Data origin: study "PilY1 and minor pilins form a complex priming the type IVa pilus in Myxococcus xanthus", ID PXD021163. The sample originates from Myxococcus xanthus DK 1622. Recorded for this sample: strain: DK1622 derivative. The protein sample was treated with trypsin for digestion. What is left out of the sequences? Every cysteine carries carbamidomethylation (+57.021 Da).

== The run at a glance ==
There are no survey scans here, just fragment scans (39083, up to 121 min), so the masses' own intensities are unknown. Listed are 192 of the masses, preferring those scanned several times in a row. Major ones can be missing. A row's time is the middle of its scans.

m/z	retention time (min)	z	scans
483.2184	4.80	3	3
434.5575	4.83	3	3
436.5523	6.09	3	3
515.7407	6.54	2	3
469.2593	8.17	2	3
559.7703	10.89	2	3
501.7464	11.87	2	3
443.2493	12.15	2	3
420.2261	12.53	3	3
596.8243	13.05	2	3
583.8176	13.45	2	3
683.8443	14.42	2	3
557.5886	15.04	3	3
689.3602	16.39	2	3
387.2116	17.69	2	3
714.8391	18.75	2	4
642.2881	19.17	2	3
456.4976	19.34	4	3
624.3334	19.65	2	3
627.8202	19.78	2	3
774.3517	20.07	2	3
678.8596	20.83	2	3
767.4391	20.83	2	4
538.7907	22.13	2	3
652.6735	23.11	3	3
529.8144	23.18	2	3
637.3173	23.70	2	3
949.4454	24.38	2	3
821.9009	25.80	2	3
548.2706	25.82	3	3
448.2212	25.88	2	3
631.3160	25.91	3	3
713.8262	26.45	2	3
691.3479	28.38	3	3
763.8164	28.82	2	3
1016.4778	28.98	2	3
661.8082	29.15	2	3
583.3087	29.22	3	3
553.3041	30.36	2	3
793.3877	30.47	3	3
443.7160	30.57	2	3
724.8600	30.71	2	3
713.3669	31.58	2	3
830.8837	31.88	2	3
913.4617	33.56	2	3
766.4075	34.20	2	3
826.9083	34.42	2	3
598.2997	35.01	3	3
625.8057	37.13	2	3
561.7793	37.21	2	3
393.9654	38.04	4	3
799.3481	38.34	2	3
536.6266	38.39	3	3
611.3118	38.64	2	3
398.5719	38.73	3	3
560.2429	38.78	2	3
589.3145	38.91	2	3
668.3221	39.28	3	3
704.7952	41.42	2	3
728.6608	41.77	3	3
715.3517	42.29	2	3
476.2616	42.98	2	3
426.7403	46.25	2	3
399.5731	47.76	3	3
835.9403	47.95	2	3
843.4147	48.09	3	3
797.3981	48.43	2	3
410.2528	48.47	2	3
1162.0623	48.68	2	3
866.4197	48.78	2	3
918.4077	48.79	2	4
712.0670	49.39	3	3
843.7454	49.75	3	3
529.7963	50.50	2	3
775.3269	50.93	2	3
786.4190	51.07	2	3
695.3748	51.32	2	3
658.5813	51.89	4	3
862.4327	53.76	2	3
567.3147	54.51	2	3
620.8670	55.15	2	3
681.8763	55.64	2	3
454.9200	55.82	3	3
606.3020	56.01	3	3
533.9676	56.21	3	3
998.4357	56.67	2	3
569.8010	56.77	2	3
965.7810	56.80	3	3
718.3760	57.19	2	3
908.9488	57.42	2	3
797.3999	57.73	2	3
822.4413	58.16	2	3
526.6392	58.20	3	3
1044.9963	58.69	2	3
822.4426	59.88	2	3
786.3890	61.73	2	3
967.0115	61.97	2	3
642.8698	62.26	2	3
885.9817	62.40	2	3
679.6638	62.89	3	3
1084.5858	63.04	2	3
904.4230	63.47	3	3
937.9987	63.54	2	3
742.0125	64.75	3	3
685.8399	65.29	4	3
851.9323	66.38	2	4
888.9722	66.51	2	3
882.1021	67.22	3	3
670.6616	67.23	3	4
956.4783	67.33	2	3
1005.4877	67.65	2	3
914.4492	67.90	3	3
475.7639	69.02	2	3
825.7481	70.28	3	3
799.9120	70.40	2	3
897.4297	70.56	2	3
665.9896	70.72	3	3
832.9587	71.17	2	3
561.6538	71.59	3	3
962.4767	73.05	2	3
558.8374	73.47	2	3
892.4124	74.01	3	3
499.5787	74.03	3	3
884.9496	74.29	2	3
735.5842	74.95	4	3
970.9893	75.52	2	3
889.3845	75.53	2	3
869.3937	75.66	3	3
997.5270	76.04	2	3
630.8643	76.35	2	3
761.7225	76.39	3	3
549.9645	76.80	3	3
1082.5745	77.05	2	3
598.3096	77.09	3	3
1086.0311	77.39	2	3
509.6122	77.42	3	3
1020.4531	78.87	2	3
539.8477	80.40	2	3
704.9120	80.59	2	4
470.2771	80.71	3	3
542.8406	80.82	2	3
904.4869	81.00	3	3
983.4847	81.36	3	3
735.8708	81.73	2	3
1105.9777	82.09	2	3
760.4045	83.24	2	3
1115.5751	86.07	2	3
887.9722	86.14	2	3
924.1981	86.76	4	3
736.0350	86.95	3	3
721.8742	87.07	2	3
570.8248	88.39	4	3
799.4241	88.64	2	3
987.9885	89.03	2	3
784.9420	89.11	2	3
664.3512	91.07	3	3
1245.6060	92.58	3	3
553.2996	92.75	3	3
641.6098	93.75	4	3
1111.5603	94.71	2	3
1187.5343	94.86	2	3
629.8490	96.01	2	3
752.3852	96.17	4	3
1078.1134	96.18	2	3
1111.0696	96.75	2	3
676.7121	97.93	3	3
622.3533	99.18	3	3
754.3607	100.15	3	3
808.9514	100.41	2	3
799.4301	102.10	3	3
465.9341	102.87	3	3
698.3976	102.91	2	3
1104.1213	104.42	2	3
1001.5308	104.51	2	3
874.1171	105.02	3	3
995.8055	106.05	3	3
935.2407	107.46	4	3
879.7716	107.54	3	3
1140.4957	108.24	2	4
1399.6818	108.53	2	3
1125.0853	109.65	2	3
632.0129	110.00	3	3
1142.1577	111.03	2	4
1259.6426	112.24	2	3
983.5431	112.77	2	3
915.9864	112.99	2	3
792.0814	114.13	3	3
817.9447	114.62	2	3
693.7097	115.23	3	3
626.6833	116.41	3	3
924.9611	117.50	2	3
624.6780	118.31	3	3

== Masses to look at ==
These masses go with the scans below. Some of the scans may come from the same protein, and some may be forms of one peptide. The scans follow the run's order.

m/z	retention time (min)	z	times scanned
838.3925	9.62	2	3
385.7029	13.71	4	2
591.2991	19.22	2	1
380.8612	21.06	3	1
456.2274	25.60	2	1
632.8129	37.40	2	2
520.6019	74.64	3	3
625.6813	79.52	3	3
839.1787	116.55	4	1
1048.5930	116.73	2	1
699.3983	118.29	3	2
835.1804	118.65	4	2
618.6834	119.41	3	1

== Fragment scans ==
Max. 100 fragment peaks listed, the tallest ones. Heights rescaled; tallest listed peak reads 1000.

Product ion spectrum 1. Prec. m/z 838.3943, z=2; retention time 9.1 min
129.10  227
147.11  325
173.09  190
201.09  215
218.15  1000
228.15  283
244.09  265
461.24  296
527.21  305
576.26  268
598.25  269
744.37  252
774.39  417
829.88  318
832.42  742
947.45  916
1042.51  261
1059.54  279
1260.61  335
Assignment: EATNEALDQKN[+0.9840]NEAK
ID confidence: 0.95
Marked peaks:
y1: 147.11
y2: 218.15
y4: 461.24
y5: 576.26
y7: 832.42
y8: 947.45
y11: 1260.61
b2: 201.09
y1-H2O: 129.10
y9-H2O: 1042.51
b5-H2O: 527.21
b6-H2O: 598.25
a2: 173.09
p-NH3 2+: 829.88
internal NE: 244.09

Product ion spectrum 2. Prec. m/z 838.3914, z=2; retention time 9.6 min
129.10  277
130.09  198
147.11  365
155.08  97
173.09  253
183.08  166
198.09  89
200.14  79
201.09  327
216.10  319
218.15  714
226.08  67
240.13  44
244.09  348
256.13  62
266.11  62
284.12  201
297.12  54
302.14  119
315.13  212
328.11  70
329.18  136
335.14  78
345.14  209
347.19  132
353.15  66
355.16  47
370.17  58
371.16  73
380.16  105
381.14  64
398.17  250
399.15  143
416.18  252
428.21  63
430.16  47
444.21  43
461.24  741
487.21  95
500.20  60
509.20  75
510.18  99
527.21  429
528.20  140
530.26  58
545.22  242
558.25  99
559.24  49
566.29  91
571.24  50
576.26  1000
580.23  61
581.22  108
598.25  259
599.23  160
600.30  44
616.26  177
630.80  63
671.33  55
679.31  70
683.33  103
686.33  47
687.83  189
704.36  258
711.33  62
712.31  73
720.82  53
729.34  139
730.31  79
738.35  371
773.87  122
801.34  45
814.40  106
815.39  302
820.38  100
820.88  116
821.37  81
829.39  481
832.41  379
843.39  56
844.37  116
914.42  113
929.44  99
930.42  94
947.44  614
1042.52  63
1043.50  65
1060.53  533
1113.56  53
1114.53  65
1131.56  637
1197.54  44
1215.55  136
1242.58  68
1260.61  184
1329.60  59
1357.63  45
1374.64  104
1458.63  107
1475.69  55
Same precursor as scan 1. The peaks in common include scan 1's b2, y1, y2, y4, y5, y7, y8 and y11.
Assignment: EATNEALDQKN[+0.9840]NEAK
ID confidence: 0.98
Marked peaks:
y1: 147.11
y2: 218.15
y3: 347.19
y4: 461.24
y5: 576.26
y6: 704.36
y7: 832.41
y8: 947.44
y9: 1060.53
y10: 1131.56
y10 2+: 566.29
y11: 1260.61
y11 2+: 630.80
y12: 1374.64
y12 2+: 687.83
y13: 1475.69
y13 2+: 738.35
y14 2+: 773.87
b2: 201.09
b3: 302.14
b4: 416.18
b5: 545.22
b6: 616.26
b7: 729.34
b8: 844.37
b11: 1215.55
b12: 1329.60
b13: 1458.63
y1-H2O: 129.10
y1-NH3: 130.09
y2-H2O: 200.14
y3-H2O: 329.18
y4-NH3: 444.21
y5-H2O: 558.25
y5-NH3: 559.24
y7-H2O: 814.40
y7-NH3: 815.39
y8-H2O: 929.44
y8-NH3: 930.42
y9-H2O: 1042.52
y9-NH3: 1043.50
y10-H2O: 1113.56
y10-NH3: 1114.53
y11-H2O: 1242.58
y12-NH3: 1357.63
y12-NH3 2+: 679.31
b2-H2O: 183.08
b3-H2O: 284.12
b4-H2O: 398.17
b4-NH3: 399.15
b5-H2O: 527.21
b5-NH3: 528.20
b6-H2O: 598.25
b6-NH3: 599.23
b7-H2O: 711.33
b7-NH3: 712.31
b11-H2O: 1197.54
a2: 173.09
p-H2O 2+: 829.39
internal TN-H2O: 198.09
internal TN: 216.10
internal NE-H2O: 226.08
internal NE: 244.09
internal NEA-H2O: 297.12
internal NEA: 315.13
internal TNE: 345.14
internal NEAL: 428.21
internal N[+0.9840]NEA: 430.16
internal DQKN[+0.9840]: 487.21

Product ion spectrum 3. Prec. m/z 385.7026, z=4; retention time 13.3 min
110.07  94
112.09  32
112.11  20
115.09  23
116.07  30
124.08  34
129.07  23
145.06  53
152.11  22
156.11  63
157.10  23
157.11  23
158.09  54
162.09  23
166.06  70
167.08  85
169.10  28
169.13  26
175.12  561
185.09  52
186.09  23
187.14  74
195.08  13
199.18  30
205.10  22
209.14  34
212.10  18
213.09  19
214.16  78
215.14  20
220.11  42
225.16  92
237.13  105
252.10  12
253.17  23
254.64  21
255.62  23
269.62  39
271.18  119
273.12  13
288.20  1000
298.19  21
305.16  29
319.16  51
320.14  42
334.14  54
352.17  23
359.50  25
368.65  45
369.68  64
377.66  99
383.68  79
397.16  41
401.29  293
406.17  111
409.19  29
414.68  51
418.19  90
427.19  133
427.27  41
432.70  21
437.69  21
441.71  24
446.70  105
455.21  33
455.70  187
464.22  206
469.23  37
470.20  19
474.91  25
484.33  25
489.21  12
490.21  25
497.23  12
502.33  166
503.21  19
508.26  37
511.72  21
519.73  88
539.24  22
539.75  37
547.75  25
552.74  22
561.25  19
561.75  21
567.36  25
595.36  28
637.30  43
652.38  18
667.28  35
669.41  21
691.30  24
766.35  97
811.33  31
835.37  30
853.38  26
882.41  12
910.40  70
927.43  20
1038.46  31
Assignment: VHRDEESGQTIIR
ID confidence: 0.99
Marked peaks:
y1: 175.12
y2: 288.20
y3: 401.29
y4: 502.33
b2: 237.13
b4: 508.26
b4 2+: 254.64
b5: 637.30
b5 2+: 319.16
b6: 766.35
b6 2+: 383.68
b7: 853.38
b7 2+: 427.19
b8: 910.40
b8 2+: 455.70
b9: 1038.46
b9 2+: 519.73
y1-H2O: 157.11
y1-NH3: 158.09
y2-NH3: 271.18
y4-H2O: 484.33
y6-H2O: 669.41
b7-H2O: 835.37
b7-H2O 2+: 418.19
b8-H2O 2+: 446.70
b10-H2O 2+: 561.25
b10-NH3 2+: 561.75
a2: 209.14
a8: 882.41
internal SG: 145.06
internal GQ: 186.09
internal TI-CO: 187.14
internal TI: 215.14
internal SGQ: 273.12
internal HRD: 409.19
immonium H: 110.07
immonium R-NH3: 112.09

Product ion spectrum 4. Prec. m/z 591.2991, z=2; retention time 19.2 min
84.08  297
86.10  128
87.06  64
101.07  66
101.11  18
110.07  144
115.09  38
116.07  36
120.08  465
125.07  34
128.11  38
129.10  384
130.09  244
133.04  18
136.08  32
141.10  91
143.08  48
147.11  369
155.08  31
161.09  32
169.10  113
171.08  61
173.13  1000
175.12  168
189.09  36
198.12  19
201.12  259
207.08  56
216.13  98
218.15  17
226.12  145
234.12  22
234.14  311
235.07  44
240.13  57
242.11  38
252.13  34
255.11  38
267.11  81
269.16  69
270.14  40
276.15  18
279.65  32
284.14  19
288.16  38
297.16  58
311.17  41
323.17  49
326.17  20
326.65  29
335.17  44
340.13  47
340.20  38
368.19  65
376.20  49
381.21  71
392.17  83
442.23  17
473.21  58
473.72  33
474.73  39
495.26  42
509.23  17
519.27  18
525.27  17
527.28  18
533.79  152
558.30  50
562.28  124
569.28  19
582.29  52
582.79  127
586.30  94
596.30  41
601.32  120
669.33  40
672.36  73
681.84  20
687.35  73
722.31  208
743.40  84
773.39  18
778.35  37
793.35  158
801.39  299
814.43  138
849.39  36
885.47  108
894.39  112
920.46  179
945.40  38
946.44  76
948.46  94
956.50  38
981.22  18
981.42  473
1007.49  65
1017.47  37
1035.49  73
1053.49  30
Assignment: DRSNLTNFSK
ID confidence: 0.99
Marked peaks:
y1: 147.11
y2: 234.14
y3: 381.21
y4: 495.26
y5: 596.30
y9 2+: 533.79
b4: 473.21
b5: 586.30
b6: 687.35
b7: 801.39
b8: 948.46
b8 2+: 474.73
b9: 1035.49
y1-H2O: 129.10
y1-NH3: 130.09
y2-H2O: 216.13
y9-NH3 2+: 525.27
b2-NH3: 255.11
b6-H2O: 669.33
b6-H2O 2+: 335.17
b9-H2O: 1017.47
a5: 558.30
a7: 773.39
a8: 920.46
a9: 1007.49
p-H2O 2+: 582.29
p-NH3 2+: 582.79
immonium K-NH3: 84.08
immonium L/I: 86.10
immonium N: 87.06
immonium K: 101.11
immonium F: 120.08

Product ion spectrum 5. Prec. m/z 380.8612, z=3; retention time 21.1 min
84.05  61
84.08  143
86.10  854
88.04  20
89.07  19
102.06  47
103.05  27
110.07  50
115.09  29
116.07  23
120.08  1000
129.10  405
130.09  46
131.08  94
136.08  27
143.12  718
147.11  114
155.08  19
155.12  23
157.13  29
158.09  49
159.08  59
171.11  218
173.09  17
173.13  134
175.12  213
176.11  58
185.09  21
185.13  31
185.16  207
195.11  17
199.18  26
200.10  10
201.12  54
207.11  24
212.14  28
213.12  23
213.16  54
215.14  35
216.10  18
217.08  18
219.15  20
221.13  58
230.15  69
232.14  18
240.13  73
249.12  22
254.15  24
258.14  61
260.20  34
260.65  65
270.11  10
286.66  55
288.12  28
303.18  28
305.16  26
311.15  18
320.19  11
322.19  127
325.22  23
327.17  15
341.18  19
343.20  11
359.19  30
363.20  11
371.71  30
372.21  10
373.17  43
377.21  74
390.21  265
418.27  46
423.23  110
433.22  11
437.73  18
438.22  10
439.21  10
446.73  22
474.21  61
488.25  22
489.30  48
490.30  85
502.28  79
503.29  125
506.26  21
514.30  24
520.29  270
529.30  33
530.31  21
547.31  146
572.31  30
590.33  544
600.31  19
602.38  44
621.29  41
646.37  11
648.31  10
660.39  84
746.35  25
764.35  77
Assignment: FTKEDPTFR
ID confidence: 0.99
Marked peaks:
y1: 175.12
y2: 322.19
y3: 423.23
y4: 520.29
y4 2+: 260.65
y6: 764.35
y7 2+: 446.73
b2: 249.12
b3: 377.21
b4: 506.26
b5: 621.29
b5 2+: 311.15
y1-NH3: 158.09
y2-NH3: 305.16
y4-H2O: 502.28
y6-H2O: 746.35
y7-H2O 2+: 437.73
y7-NH3 2+: 438.22
b4-H2O: 488.25
a2: 221.13
internal TKE-H2O: 341.18
internal TKE: 359.19
internal KED: 373.17
immonium E-H2O: 84.05
immonium K-NH3: 84.08
immonium D: 88.04
immonium E: 102.06
immonium F: 120.08

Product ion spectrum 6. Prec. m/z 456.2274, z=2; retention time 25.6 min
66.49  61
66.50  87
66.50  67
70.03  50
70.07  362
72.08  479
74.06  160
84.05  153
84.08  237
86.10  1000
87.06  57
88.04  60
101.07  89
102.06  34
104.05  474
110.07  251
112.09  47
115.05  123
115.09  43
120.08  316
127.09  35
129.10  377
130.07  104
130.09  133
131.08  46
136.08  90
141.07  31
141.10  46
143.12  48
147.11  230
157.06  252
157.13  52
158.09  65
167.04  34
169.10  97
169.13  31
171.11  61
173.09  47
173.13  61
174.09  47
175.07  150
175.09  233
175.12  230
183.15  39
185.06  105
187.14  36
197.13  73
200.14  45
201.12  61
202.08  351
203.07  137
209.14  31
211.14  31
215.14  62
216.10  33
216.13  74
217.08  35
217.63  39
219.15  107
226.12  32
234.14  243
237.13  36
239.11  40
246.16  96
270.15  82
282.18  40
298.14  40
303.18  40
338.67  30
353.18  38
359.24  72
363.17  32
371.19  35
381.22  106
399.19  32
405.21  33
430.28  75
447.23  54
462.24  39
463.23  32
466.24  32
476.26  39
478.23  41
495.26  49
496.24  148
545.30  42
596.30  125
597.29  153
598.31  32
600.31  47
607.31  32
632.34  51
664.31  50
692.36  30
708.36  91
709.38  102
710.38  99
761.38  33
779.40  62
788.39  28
Relative to scan 4, the neutral mass is about 270.14 Da lighter. Recurring here: scan 4's y1, y2 and y3.
Assignment: SNLTN[+0.9840]FSK
ID confidence: 0.55
Close rivals: SN[+0.9840]LTNFSK (prob. 0.35)
Marked peaks (best match):
y1: 147.11
y2: 234.14
y3: 381.22
y4: 496.24
y5: 597.29
y6: 710.38
b2: 202.08
y1-H2O: 129.10
y1-NH3: 130.09
y2-H2O: 216.13
y4-H2O: 478.23
y6-H2O: 692.36
b2-NH3: 185.06
b3-NH3: 298.14
b4-NH3: 399.19
a2: 174.09
immonium T: 74.06
immonium K-NH3: 84.08
immonium L/I: 86.10
immonium N: 87.06
immonium F: 120.08

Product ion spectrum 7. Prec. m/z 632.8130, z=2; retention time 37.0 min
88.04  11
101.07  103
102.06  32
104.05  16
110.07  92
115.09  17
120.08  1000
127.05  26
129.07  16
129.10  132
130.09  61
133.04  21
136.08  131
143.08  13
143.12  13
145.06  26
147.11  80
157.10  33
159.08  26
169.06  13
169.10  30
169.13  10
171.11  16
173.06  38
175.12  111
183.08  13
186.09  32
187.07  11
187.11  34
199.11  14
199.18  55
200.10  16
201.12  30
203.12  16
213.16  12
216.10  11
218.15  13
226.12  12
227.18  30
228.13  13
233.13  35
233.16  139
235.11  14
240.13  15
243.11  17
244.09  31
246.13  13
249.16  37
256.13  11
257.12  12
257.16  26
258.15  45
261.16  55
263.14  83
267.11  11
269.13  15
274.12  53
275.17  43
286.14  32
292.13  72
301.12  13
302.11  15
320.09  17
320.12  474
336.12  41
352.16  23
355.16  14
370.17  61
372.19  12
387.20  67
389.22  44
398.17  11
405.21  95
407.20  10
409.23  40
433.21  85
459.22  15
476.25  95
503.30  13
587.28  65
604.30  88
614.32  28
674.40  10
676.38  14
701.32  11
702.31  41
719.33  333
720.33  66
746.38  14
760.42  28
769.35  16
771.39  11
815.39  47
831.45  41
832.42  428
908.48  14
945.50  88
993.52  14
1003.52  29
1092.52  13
Assignment: GDFIIN[+0.9840]QSNQK
ID confidence: 0.98
Marked peaks:
y1: 147.11
y2: 275.17
y3: 389.22
y4: 476.25
y5: 604.30
y6: 719.33
y7: 832.42
y8: 945.50
b2: 173.06
b3: 320.12
b4: 433.21
y1-H2O: 129.10
y1-NH3: 130.09
y2-H2O: 257.16
y2-NH3: 258.15
y3-NH3: 372.19
y4-NH3: 459.22
y5-NH3: 587.28
y6-H2O: 701.32
y6-NH3: 702.31
y7-NH3: 815.39
b3-H2O: 302.11
a2: 145.06
a3: 292.13
a4: 405.21
internal II-CO: 199.18
internal QS: 216.10
internal II: 227.18
internal FI-CO: 233.16
internal NQ: 243.11
internal N[+0.9840]Q: 244.09
internal FI: 261.16
immonium D: 88.04
immonium Q: 101.07
immonium F: 120.08

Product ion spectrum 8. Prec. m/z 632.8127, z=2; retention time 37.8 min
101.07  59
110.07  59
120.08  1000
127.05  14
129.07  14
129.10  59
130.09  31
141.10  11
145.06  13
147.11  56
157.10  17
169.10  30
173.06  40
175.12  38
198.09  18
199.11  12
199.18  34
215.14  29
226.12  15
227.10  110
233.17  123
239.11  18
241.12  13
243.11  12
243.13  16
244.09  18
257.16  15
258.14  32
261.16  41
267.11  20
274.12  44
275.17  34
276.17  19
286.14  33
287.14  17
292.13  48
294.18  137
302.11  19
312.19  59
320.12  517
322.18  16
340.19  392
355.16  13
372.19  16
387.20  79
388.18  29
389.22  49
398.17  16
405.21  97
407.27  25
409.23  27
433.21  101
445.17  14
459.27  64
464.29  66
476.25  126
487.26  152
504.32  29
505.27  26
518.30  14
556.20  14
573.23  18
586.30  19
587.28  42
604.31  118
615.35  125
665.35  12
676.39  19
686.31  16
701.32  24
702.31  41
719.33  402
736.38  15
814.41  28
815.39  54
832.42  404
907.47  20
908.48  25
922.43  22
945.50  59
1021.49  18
Same precursor as scan 7. Shared peaks include that scan's y1, y2, y3, y4, y5, y6, y7 and y8.
Assignment: GDFIIN[+0.9840]QSNQK
ID confidence: 0.99
Marked peaks:
y1: 147.11
y2: 275.17
y3: 389.22
y4: 476.25
y5: 604.31
y6: 719.33
y7: 832.42
y8: 945.50
b2: 173.06
b3: 320.12
b4: 433.21
y1-H2O: 129.10
y1-NH3: 130.09
y2-H2O: 257.16
y2-NH3: 258.14
y3-NH3: 372.19
y5-H2O: 586.30
y5-NH3: 587.28
y6-H2O: 701.32
y6-NH3: 702.31
y7-H2O: 814.41
y7-NH3: 815.39
b3-H2O: 302.11
a2: 145.06
a3: 292.13
a4: 405.21
internal FI-CO: 233.17
internal NQ: 243.11
internal N[+0.9840]Q: 244.09
internal FI: 261.16
internal N[+0.9840]QSN: 445.17
immonium Q: 101.07
immonium F: 120.08

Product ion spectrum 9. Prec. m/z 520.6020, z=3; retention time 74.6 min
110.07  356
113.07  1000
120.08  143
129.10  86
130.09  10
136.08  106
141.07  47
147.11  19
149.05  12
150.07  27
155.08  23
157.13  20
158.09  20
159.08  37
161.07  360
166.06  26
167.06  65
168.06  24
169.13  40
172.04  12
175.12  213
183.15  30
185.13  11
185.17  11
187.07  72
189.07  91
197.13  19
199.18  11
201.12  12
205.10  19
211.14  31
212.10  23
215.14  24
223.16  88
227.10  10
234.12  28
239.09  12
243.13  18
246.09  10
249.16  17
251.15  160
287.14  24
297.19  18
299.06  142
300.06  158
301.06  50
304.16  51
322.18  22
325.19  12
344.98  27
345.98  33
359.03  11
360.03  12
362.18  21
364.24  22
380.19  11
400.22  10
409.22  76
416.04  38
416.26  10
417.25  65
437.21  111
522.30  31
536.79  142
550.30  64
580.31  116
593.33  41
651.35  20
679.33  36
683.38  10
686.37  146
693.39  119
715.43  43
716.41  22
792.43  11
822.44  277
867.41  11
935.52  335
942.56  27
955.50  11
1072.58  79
Assignment: GMGELHLEIYIER
ID confidence: 0.99
Marked peaks:
y1: 175.12
y2: 304.16
y3: 417.25
y4: 580.31
y5: 693.39
y6: 822.44
y7: 935.52
y8: 1072.58
y8 2+: 536.79
y9 2+: 593.33
y11 2+: 686.37
b2: 189.07
b3: 246.09
b8: 867.41
y1-NH3: 158.09
y2-NH3: 287.14
y3-NH3: 400.22
a2: 161.07
internal GE-CO: 159.08
internal GE: 187.07
internal EL-CO: 215.14
internal LH-CO: 223.16
internal EL: 243.13
internal LH: 251.15
internal ELH-H2O: 362.18
internal LHL: 364.24
internal ELH: 380.19
internal GELH: 437.21
immonium H: 110.07
immonium Y: 136.08

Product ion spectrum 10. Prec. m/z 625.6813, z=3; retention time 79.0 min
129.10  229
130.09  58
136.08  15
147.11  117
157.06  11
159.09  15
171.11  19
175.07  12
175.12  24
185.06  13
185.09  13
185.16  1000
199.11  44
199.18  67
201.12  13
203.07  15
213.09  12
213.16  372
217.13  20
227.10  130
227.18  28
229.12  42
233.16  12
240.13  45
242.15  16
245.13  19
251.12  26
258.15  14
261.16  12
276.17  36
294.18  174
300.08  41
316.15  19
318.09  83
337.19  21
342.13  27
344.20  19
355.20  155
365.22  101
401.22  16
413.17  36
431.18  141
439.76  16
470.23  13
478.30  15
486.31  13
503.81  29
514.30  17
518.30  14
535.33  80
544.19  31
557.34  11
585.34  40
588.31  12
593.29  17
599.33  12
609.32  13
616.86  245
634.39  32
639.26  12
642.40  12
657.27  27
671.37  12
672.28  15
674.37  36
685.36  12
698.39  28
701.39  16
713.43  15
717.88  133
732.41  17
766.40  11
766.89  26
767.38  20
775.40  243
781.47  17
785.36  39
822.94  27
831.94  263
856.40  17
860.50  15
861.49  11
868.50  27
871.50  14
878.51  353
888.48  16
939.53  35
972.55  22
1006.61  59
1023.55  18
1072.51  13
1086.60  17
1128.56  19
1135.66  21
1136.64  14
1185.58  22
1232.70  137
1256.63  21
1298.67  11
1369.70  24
Assignment: VILDSDPEKPFVGLAFK
ID confidence: 0.99
Marked peaks:
y1: 147.11
y2: 294.18
y3: 365.22
y4: 478.30
y5: 535.33
y6: 634.39
y7: 781.47
y8: 878.51
y8 2+: 439.76
y9: 1006.61
y9 2+: 503.81
y10: 1135.66
y11: 1232.70
y11 2+: 616.86
y12 2+: 674.37
y13 2+: 717.88
y14 2+: 775.40
y15 2+: 831.94
y16 2+: 888.48
b2: 213.16
y1-H2O: 129.10
y1-NH3: 130.09
y2-H2O: 276.17
y5-NH3: 518.30
y8-NH3: 861.49
y14-H2O 2+: 766.40
y14-NH3 2+: 766.89
y15-H2O 2+: 822.94
a2: 185.16
internal GL: 171.11
internal DS-CO: 175.07
internal DS-H2O: 185.06
internal DP-CO: 185.09
internal PE-CO: 199.11
internal IL-CO: 199.18
internal LD-CO: 201.12
internal DS: 203.07
internal DP: 213.09
internal PF-CO: 217.13
internal PE: 227.10
internal IL: 227.18
internal LD: 229.12
internal EK-H2O: 240.13
internal GLA: 242.15
internal PF: 245.13
internal EK: 258.15
internal DSD-H2O: 300.08
internal LDS: 316.15
internal DSD: 318.09
internal PEK-H2O: 337.19
internal DPE: 342.13
internal PFV: 344.20
internal PEK: 355.20
internal PFVG: 401.22
internal LDSD: 431.18
internal DPEK: 470.23
internal PFVGL: 514.30
internal PFVGLA: 585.34
internal PEKPFV: 698.39
Probably co-isolated: MFTGLIQDLGR (2+), giving y1 175.12, y5 588.31, y6 701.39, y8 871.50, y9 972.55

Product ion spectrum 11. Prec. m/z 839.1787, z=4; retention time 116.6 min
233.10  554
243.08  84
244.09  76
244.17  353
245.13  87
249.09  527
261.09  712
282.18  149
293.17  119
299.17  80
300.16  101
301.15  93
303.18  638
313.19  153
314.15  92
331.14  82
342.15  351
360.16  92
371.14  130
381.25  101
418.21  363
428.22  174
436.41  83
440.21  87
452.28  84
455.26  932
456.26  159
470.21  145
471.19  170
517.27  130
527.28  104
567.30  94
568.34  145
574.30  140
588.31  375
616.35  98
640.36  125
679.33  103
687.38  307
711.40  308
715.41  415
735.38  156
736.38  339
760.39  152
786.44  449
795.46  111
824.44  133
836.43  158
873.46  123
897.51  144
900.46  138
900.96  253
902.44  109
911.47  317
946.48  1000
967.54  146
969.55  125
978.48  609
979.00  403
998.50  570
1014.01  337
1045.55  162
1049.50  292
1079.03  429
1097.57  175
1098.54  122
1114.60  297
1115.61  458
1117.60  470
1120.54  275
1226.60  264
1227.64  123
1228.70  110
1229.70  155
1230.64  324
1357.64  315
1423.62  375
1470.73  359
Assignment: M[+15.9949]TPVM[+15.9949]CGSAYKNKGVQLLLNAVCAFLPNPK
ID confidence: 0.90
Marked peaks:
y2: 244.17
y4: 455.26
y5: 568.34
y6: 715.41
y7: 786.44
y8: 946.48
y9: 1045.55
y11: 1230.64
y22 2+: 1229.70
b2: 249.09
internal LNA: 299.17

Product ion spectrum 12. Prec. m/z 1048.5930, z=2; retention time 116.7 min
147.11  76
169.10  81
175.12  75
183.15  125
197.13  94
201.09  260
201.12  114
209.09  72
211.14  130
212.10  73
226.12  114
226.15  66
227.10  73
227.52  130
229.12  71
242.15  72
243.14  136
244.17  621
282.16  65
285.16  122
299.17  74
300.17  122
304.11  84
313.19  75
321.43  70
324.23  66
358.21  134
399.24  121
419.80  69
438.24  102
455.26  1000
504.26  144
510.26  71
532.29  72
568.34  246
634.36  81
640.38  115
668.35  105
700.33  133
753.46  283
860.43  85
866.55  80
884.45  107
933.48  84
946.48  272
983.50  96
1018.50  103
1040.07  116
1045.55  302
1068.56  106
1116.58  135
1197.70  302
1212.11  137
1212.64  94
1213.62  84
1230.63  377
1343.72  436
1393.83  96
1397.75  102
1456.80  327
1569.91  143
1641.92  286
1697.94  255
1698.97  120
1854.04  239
Compared with scan 11, this peptide measures about 1257.51 Da lighter. Shared peaks include that scan's y2, y4, y5, y8, y9 and y11.
Assignment: NKGVQLLLNAVCAFLPNPK
ID confidence: 0.99
Marked peaks:
y1: 147.11
y2: 244.17
y3: 358.21
y4: 455.26
y5: 568.34
y8: 946.48
y9: 1045.55
y10: 1116.58
y11: 1230.63
y12: 1343.72
y13: 1456.80
y15: 1697.94
y17: 1854.04
b2: 243.14
b3: 300.17
b4: 399.24
b6: 640.38
b7: 753.46
b8: 866.55
b15: 1641.92
y2-H2O: 226.15
y4-NH3: 438.24
y11-NH3: 1213.62
b2-NH3: 226.12
b3-H2O: 282.16
b5-NH3: 510.26
p-NH3 2+: 1040.07
internal LP-CO: 183.15
internal LP: 211.14
internal PN: 212.10
internal QL: 242.15
internal GVQ: 285.16
internal LNA: 299.17

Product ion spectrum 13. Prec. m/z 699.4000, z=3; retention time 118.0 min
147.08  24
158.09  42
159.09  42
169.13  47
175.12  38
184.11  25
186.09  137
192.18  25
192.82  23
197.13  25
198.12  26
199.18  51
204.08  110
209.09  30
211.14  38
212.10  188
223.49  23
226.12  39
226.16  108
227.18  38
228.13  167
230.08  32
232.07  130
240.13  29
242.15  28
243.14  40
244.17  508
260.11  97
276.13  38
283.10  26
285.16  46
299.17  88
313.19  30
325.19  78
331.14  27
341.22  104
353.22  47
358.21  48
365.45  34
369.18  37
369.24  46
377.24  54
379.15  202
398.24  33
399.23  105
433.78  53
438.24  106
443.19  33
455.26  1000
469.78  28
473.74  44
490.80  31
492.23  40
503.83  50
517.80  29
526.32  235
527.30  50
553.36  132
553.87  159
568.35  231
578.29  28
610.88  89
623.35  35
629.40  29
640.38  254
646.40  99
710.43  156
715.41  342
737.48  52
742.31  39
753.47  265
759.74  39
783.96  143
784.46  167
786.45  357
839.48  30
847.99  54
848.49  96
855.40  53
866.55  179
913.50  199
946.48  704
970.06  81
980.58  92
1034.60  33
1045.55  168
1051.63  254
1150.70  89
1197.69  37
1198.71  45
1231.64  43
The same neutral mass as scan 12, at another charge. The peaks in common include that scan's b7, b8, y2, y3, y4, y5, y8 and y9.
Assignment: NKGVQLLLNAVCAFLPNPK
ID confidence: 0.90
Marked peaks:
y2: 244.17
y3: 358.21
y4: 455.26
y4 2+: 228.13
y5: 568.35
y6: 715.41
y7: 786.45
y8: 946.48
y8 2+: 473.74
y9: 1045.55
b2: 243.14
b4: 399.23
b5: 527.30
b6: 640.38
b7: 753.47
b7 2+: 377.24
b8: 866.55
b8 2+: 433.78
b9: 980.58
b9 2+: 490.80
b10: 1051.63
b10 2+: 526.32
b11: 1150.70
y2-H2O: 226.16
y4-NH3: 438.24
b2-NH3: 226.12
b6-NH3: 623.35
b10-NH3: 1034.60
b10-NH3 2+: 517.80
internal NA-CO: 158.09
internal PN-CO: 184.11
internal NA: 186.09
internal LL-CO: 199.18
internal CA-CO: 204.08
internal LP: 211.14
internal PN: 212.10
internal LL: 227.18
internal CA: 232.07
internal QL: 242.15
internal VC: 260.11
internal GVQ: 285.16
internal LNA: 299.17
internal LPN: 325.19
internal AVC: 331.14
internal VQL: 341.22
internal CAF: 379.15
internal GVQL: 398.24
internal CAFL: 492.23

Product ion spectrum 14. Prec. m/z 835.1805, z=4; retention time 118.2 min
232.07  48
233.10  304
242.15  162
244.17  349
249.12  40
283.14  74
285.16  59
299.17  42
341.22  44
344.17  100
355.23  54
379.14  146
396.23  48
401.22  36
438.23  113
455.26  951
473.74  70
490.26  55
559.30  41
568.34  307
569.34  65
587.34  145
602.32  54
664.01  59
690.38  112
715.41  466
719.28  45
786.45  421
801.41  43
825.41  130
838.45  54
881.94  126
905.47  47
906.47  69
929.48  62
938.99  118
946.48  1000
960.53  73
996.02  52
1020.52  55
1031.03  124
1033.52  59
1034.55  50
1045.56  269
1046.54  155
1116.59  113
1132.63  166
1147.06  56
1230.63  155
Compared with scan 11, this peptide measures about 15.99 Da lighter. The peaks in common include that scan's y2, y4, y5, y6, y7, y8, y9 and y11. Moved by the same mass: scan 11's b2 to 233.10.
Assignment: MTPVM[+15.9949]CGSAYKNKGVQLLLNAVCAFLPNPK
ID confidence: 0.80
Close rivals: M[+15.9949]TPVMCGSAYKNKGVQLLLNAVCAFLPNPK (prob. 0.05)
Marked peaks (best match):
y2: 244.17
y4: 455.26
y5: 568.34
y6: 715.41
y7: 786.45
y8: 946.48
y8 2+: 473.74
y9: 1045.56
y10: 1116.59
y11: 1230.63
b2: 233.10
y4-NH3: 438.23
internal CA: 232.07
internal QL: 242.15
internal GVQ: 285.16
internal LNA: 299.17
internal VQL: 341.22
internal PVM[+15.9949]: 344.17
internal QLL: 355.23
internal CAF: 379.14

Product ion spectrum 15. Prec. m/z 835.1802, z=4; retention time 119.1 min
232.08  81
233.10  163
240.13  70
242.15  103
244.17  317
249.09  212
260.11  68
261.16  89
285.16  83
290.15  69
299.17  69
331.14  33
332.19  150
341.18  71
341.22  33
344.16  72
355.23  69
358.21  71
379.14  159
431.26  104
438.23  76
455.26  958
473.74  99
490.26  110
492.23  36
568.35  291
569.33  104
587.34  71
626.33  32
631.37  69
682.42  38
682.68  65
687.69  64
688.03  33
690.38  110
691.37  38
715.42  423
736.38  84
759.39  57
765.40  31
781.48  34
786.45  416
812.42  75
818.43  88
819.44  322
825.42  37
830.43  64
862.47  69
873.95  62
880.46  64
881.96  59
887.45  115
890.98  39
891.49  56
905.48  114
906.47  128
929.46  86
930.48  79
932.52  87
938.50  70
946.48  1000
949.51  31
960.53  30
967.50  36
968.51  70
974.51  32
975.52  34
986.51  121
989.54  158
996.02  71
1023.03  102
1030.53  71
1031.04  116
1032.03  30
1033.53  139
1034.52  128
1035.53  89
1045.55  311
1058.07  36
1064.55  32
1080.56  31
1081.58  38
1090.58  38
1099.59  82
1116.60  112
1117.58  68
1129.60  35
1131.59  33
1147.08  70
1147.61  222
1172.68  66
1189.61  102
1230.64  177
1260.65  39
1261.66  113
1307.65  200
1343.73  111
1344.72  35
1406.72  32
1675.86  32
Against scan 11, this peptide measures about 15.99 Da lighter. Recurring here: scan 11's y2, y4, y5, y6, y7, y8, y9 and y11. Shifted by that mass: scan 11's b2 to 233.10.
Assignment: MTPVM[+15.9949]CGSAYKNKGVQLLLNAVCAFLPNPK
ID confidence: 0.65
Close rivals: M[+15.9949]TPVMCGSAYKNKGVQLLLNAVCAFLPNPK (prob. 0.25)
Marked peaks (best match):
y2: 244.17
y3: 358.21
y4: 455.26
y5: 568.35
y6: 715.42
y7: 786.45
y8: 946.48
y8 2+: 473.74
y9: 1045.55
y10: 1116.60
y11: 1230.64
y12: 1343.73
b2: 233.10
b21 2+: 1147.08
b29 3+: 1064.55
y3-NH3: 341.18
y4-NH3: 438.23
y8-NH3: 929.46
internal CA: 232.08
internal QL: 242.15
internal VC: 260.11
internal GVQ: 285.16
internal LNA: 299.17
internal AVC: 331.14
internal VQL: 341.22
internal PVM[+15.9949]: 344.16
internal QLL: 355.23
internal CAF: 379.14
internal CAFL: 492.23
Probably co-isolated: VLDGAILVLCSVAGVQSQSITVDR (3+), giving y2 290.15, y4 490.26, b6 569.33, b7 682.42, y6 690.38, b8 781.48, y9 1033.53, y12 1260.65

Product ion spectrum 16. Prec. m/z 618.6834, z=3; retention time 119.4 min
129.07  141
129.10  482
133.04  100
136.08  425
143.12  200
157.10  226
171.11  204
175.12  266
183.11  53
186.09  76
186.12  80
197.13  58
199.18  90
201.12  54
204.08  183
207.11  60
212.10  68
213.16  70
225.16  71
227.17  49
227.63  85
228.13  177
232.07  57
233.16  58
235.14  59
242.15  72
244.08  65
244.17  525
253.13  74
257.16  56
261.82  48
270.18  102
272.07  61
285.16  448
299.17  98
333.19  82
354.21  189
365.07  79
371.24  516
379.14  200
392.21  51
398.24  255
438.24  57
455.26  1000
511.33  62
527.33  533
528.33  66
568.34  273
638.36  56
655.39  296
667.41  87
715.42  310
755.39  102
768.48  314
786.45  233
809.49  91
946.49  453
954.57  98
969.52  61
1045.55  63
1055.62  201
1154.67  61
Compared with scan 12, this peptide measures about 242.14 Da lighter. Recurring here: that scan's y2, y4, y5, y8 and y9. Moved by the same mass: that scan's b4 to 157.10 (b2 here), b6 to 398.24 (b4 here), b7 to 511.33 (b5 here).
Assignment: GVQLLLNAVCAFLPNPK
ID confidence: 0.99
Marked peaks:
y2: 244.17
y4: 455.26
y4 2+: 228.13
y5: 568.34
y6: 715.42
y7: 786.45
y8: 946.49
y9: 1045.55
b2: 157.10
b3: 285.16
b4: 398.24
b5: 511.33
b8: 809.49
y4-NH3: 438.24
a2: 129.10
a3: 257.16
internal AV-CO: 143.12
internal AV: 171.11
internal NA: 186.09
internal LL-CO: 199.18
internal CA-CO: 204.08
internal PN: 212.10
internal LL: 227.17
internal CA: 232.07
internal QL: 242.15
internal LNA: 299.17
internal CAF: 379.14
immonium C(cam): 133.04

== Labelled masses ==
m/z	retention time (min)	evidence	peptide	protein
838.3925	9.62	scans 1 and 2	EATNEALDQKN[+0.9840]NEAK	fusA1
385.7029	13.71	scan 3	VHRDEESGQTIIR	fusA1
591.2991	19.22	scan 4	DRSNLTNFSK	fusA1
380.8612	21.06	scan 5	FTKEDPTFR	fusA1
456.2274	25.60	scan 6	SNLTN[+0.9840]FSK (site uncertain)	fusA1
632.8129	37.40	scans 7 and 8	GDFIIN[+0.9840]QSNQK	fusA1
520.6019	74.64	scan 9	GMGELHLEIYIER	fusA1
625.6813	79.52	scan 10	VILDSDPEKPFVGLAFK	fusA1
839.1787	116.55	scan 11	M[+15.9949]TPVM[+15.9949]CGSAYKNKGVQLLLNAVCAFLPNPK	fusA1
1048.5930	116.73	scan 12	NKGVQLLLNAVCAFLPNPK	fusA1
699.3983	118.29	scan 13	NKGVQLLLNAVCAFLPNPK	fusA1
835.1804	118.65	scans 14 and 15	MTPVM[+15.9949]CGSAYKNKGVQLLLNAVCAFLPNPK (site uncertain)	fusA1
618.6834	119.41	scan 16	GVQLLLNAVCAFLPNPK	fusA1

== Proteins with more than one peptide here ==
- Scans 1, 2, 3, 4, 5, 6, 7, 8, 9, 10, 11, 12, 13, 14, 15 and 16: 11 peptides of Elongation factor G 1 (fusA1, Q1D9P5). These scans cover residues 256-317, 339-349, 416-425 and 430-464 of its 704 residues.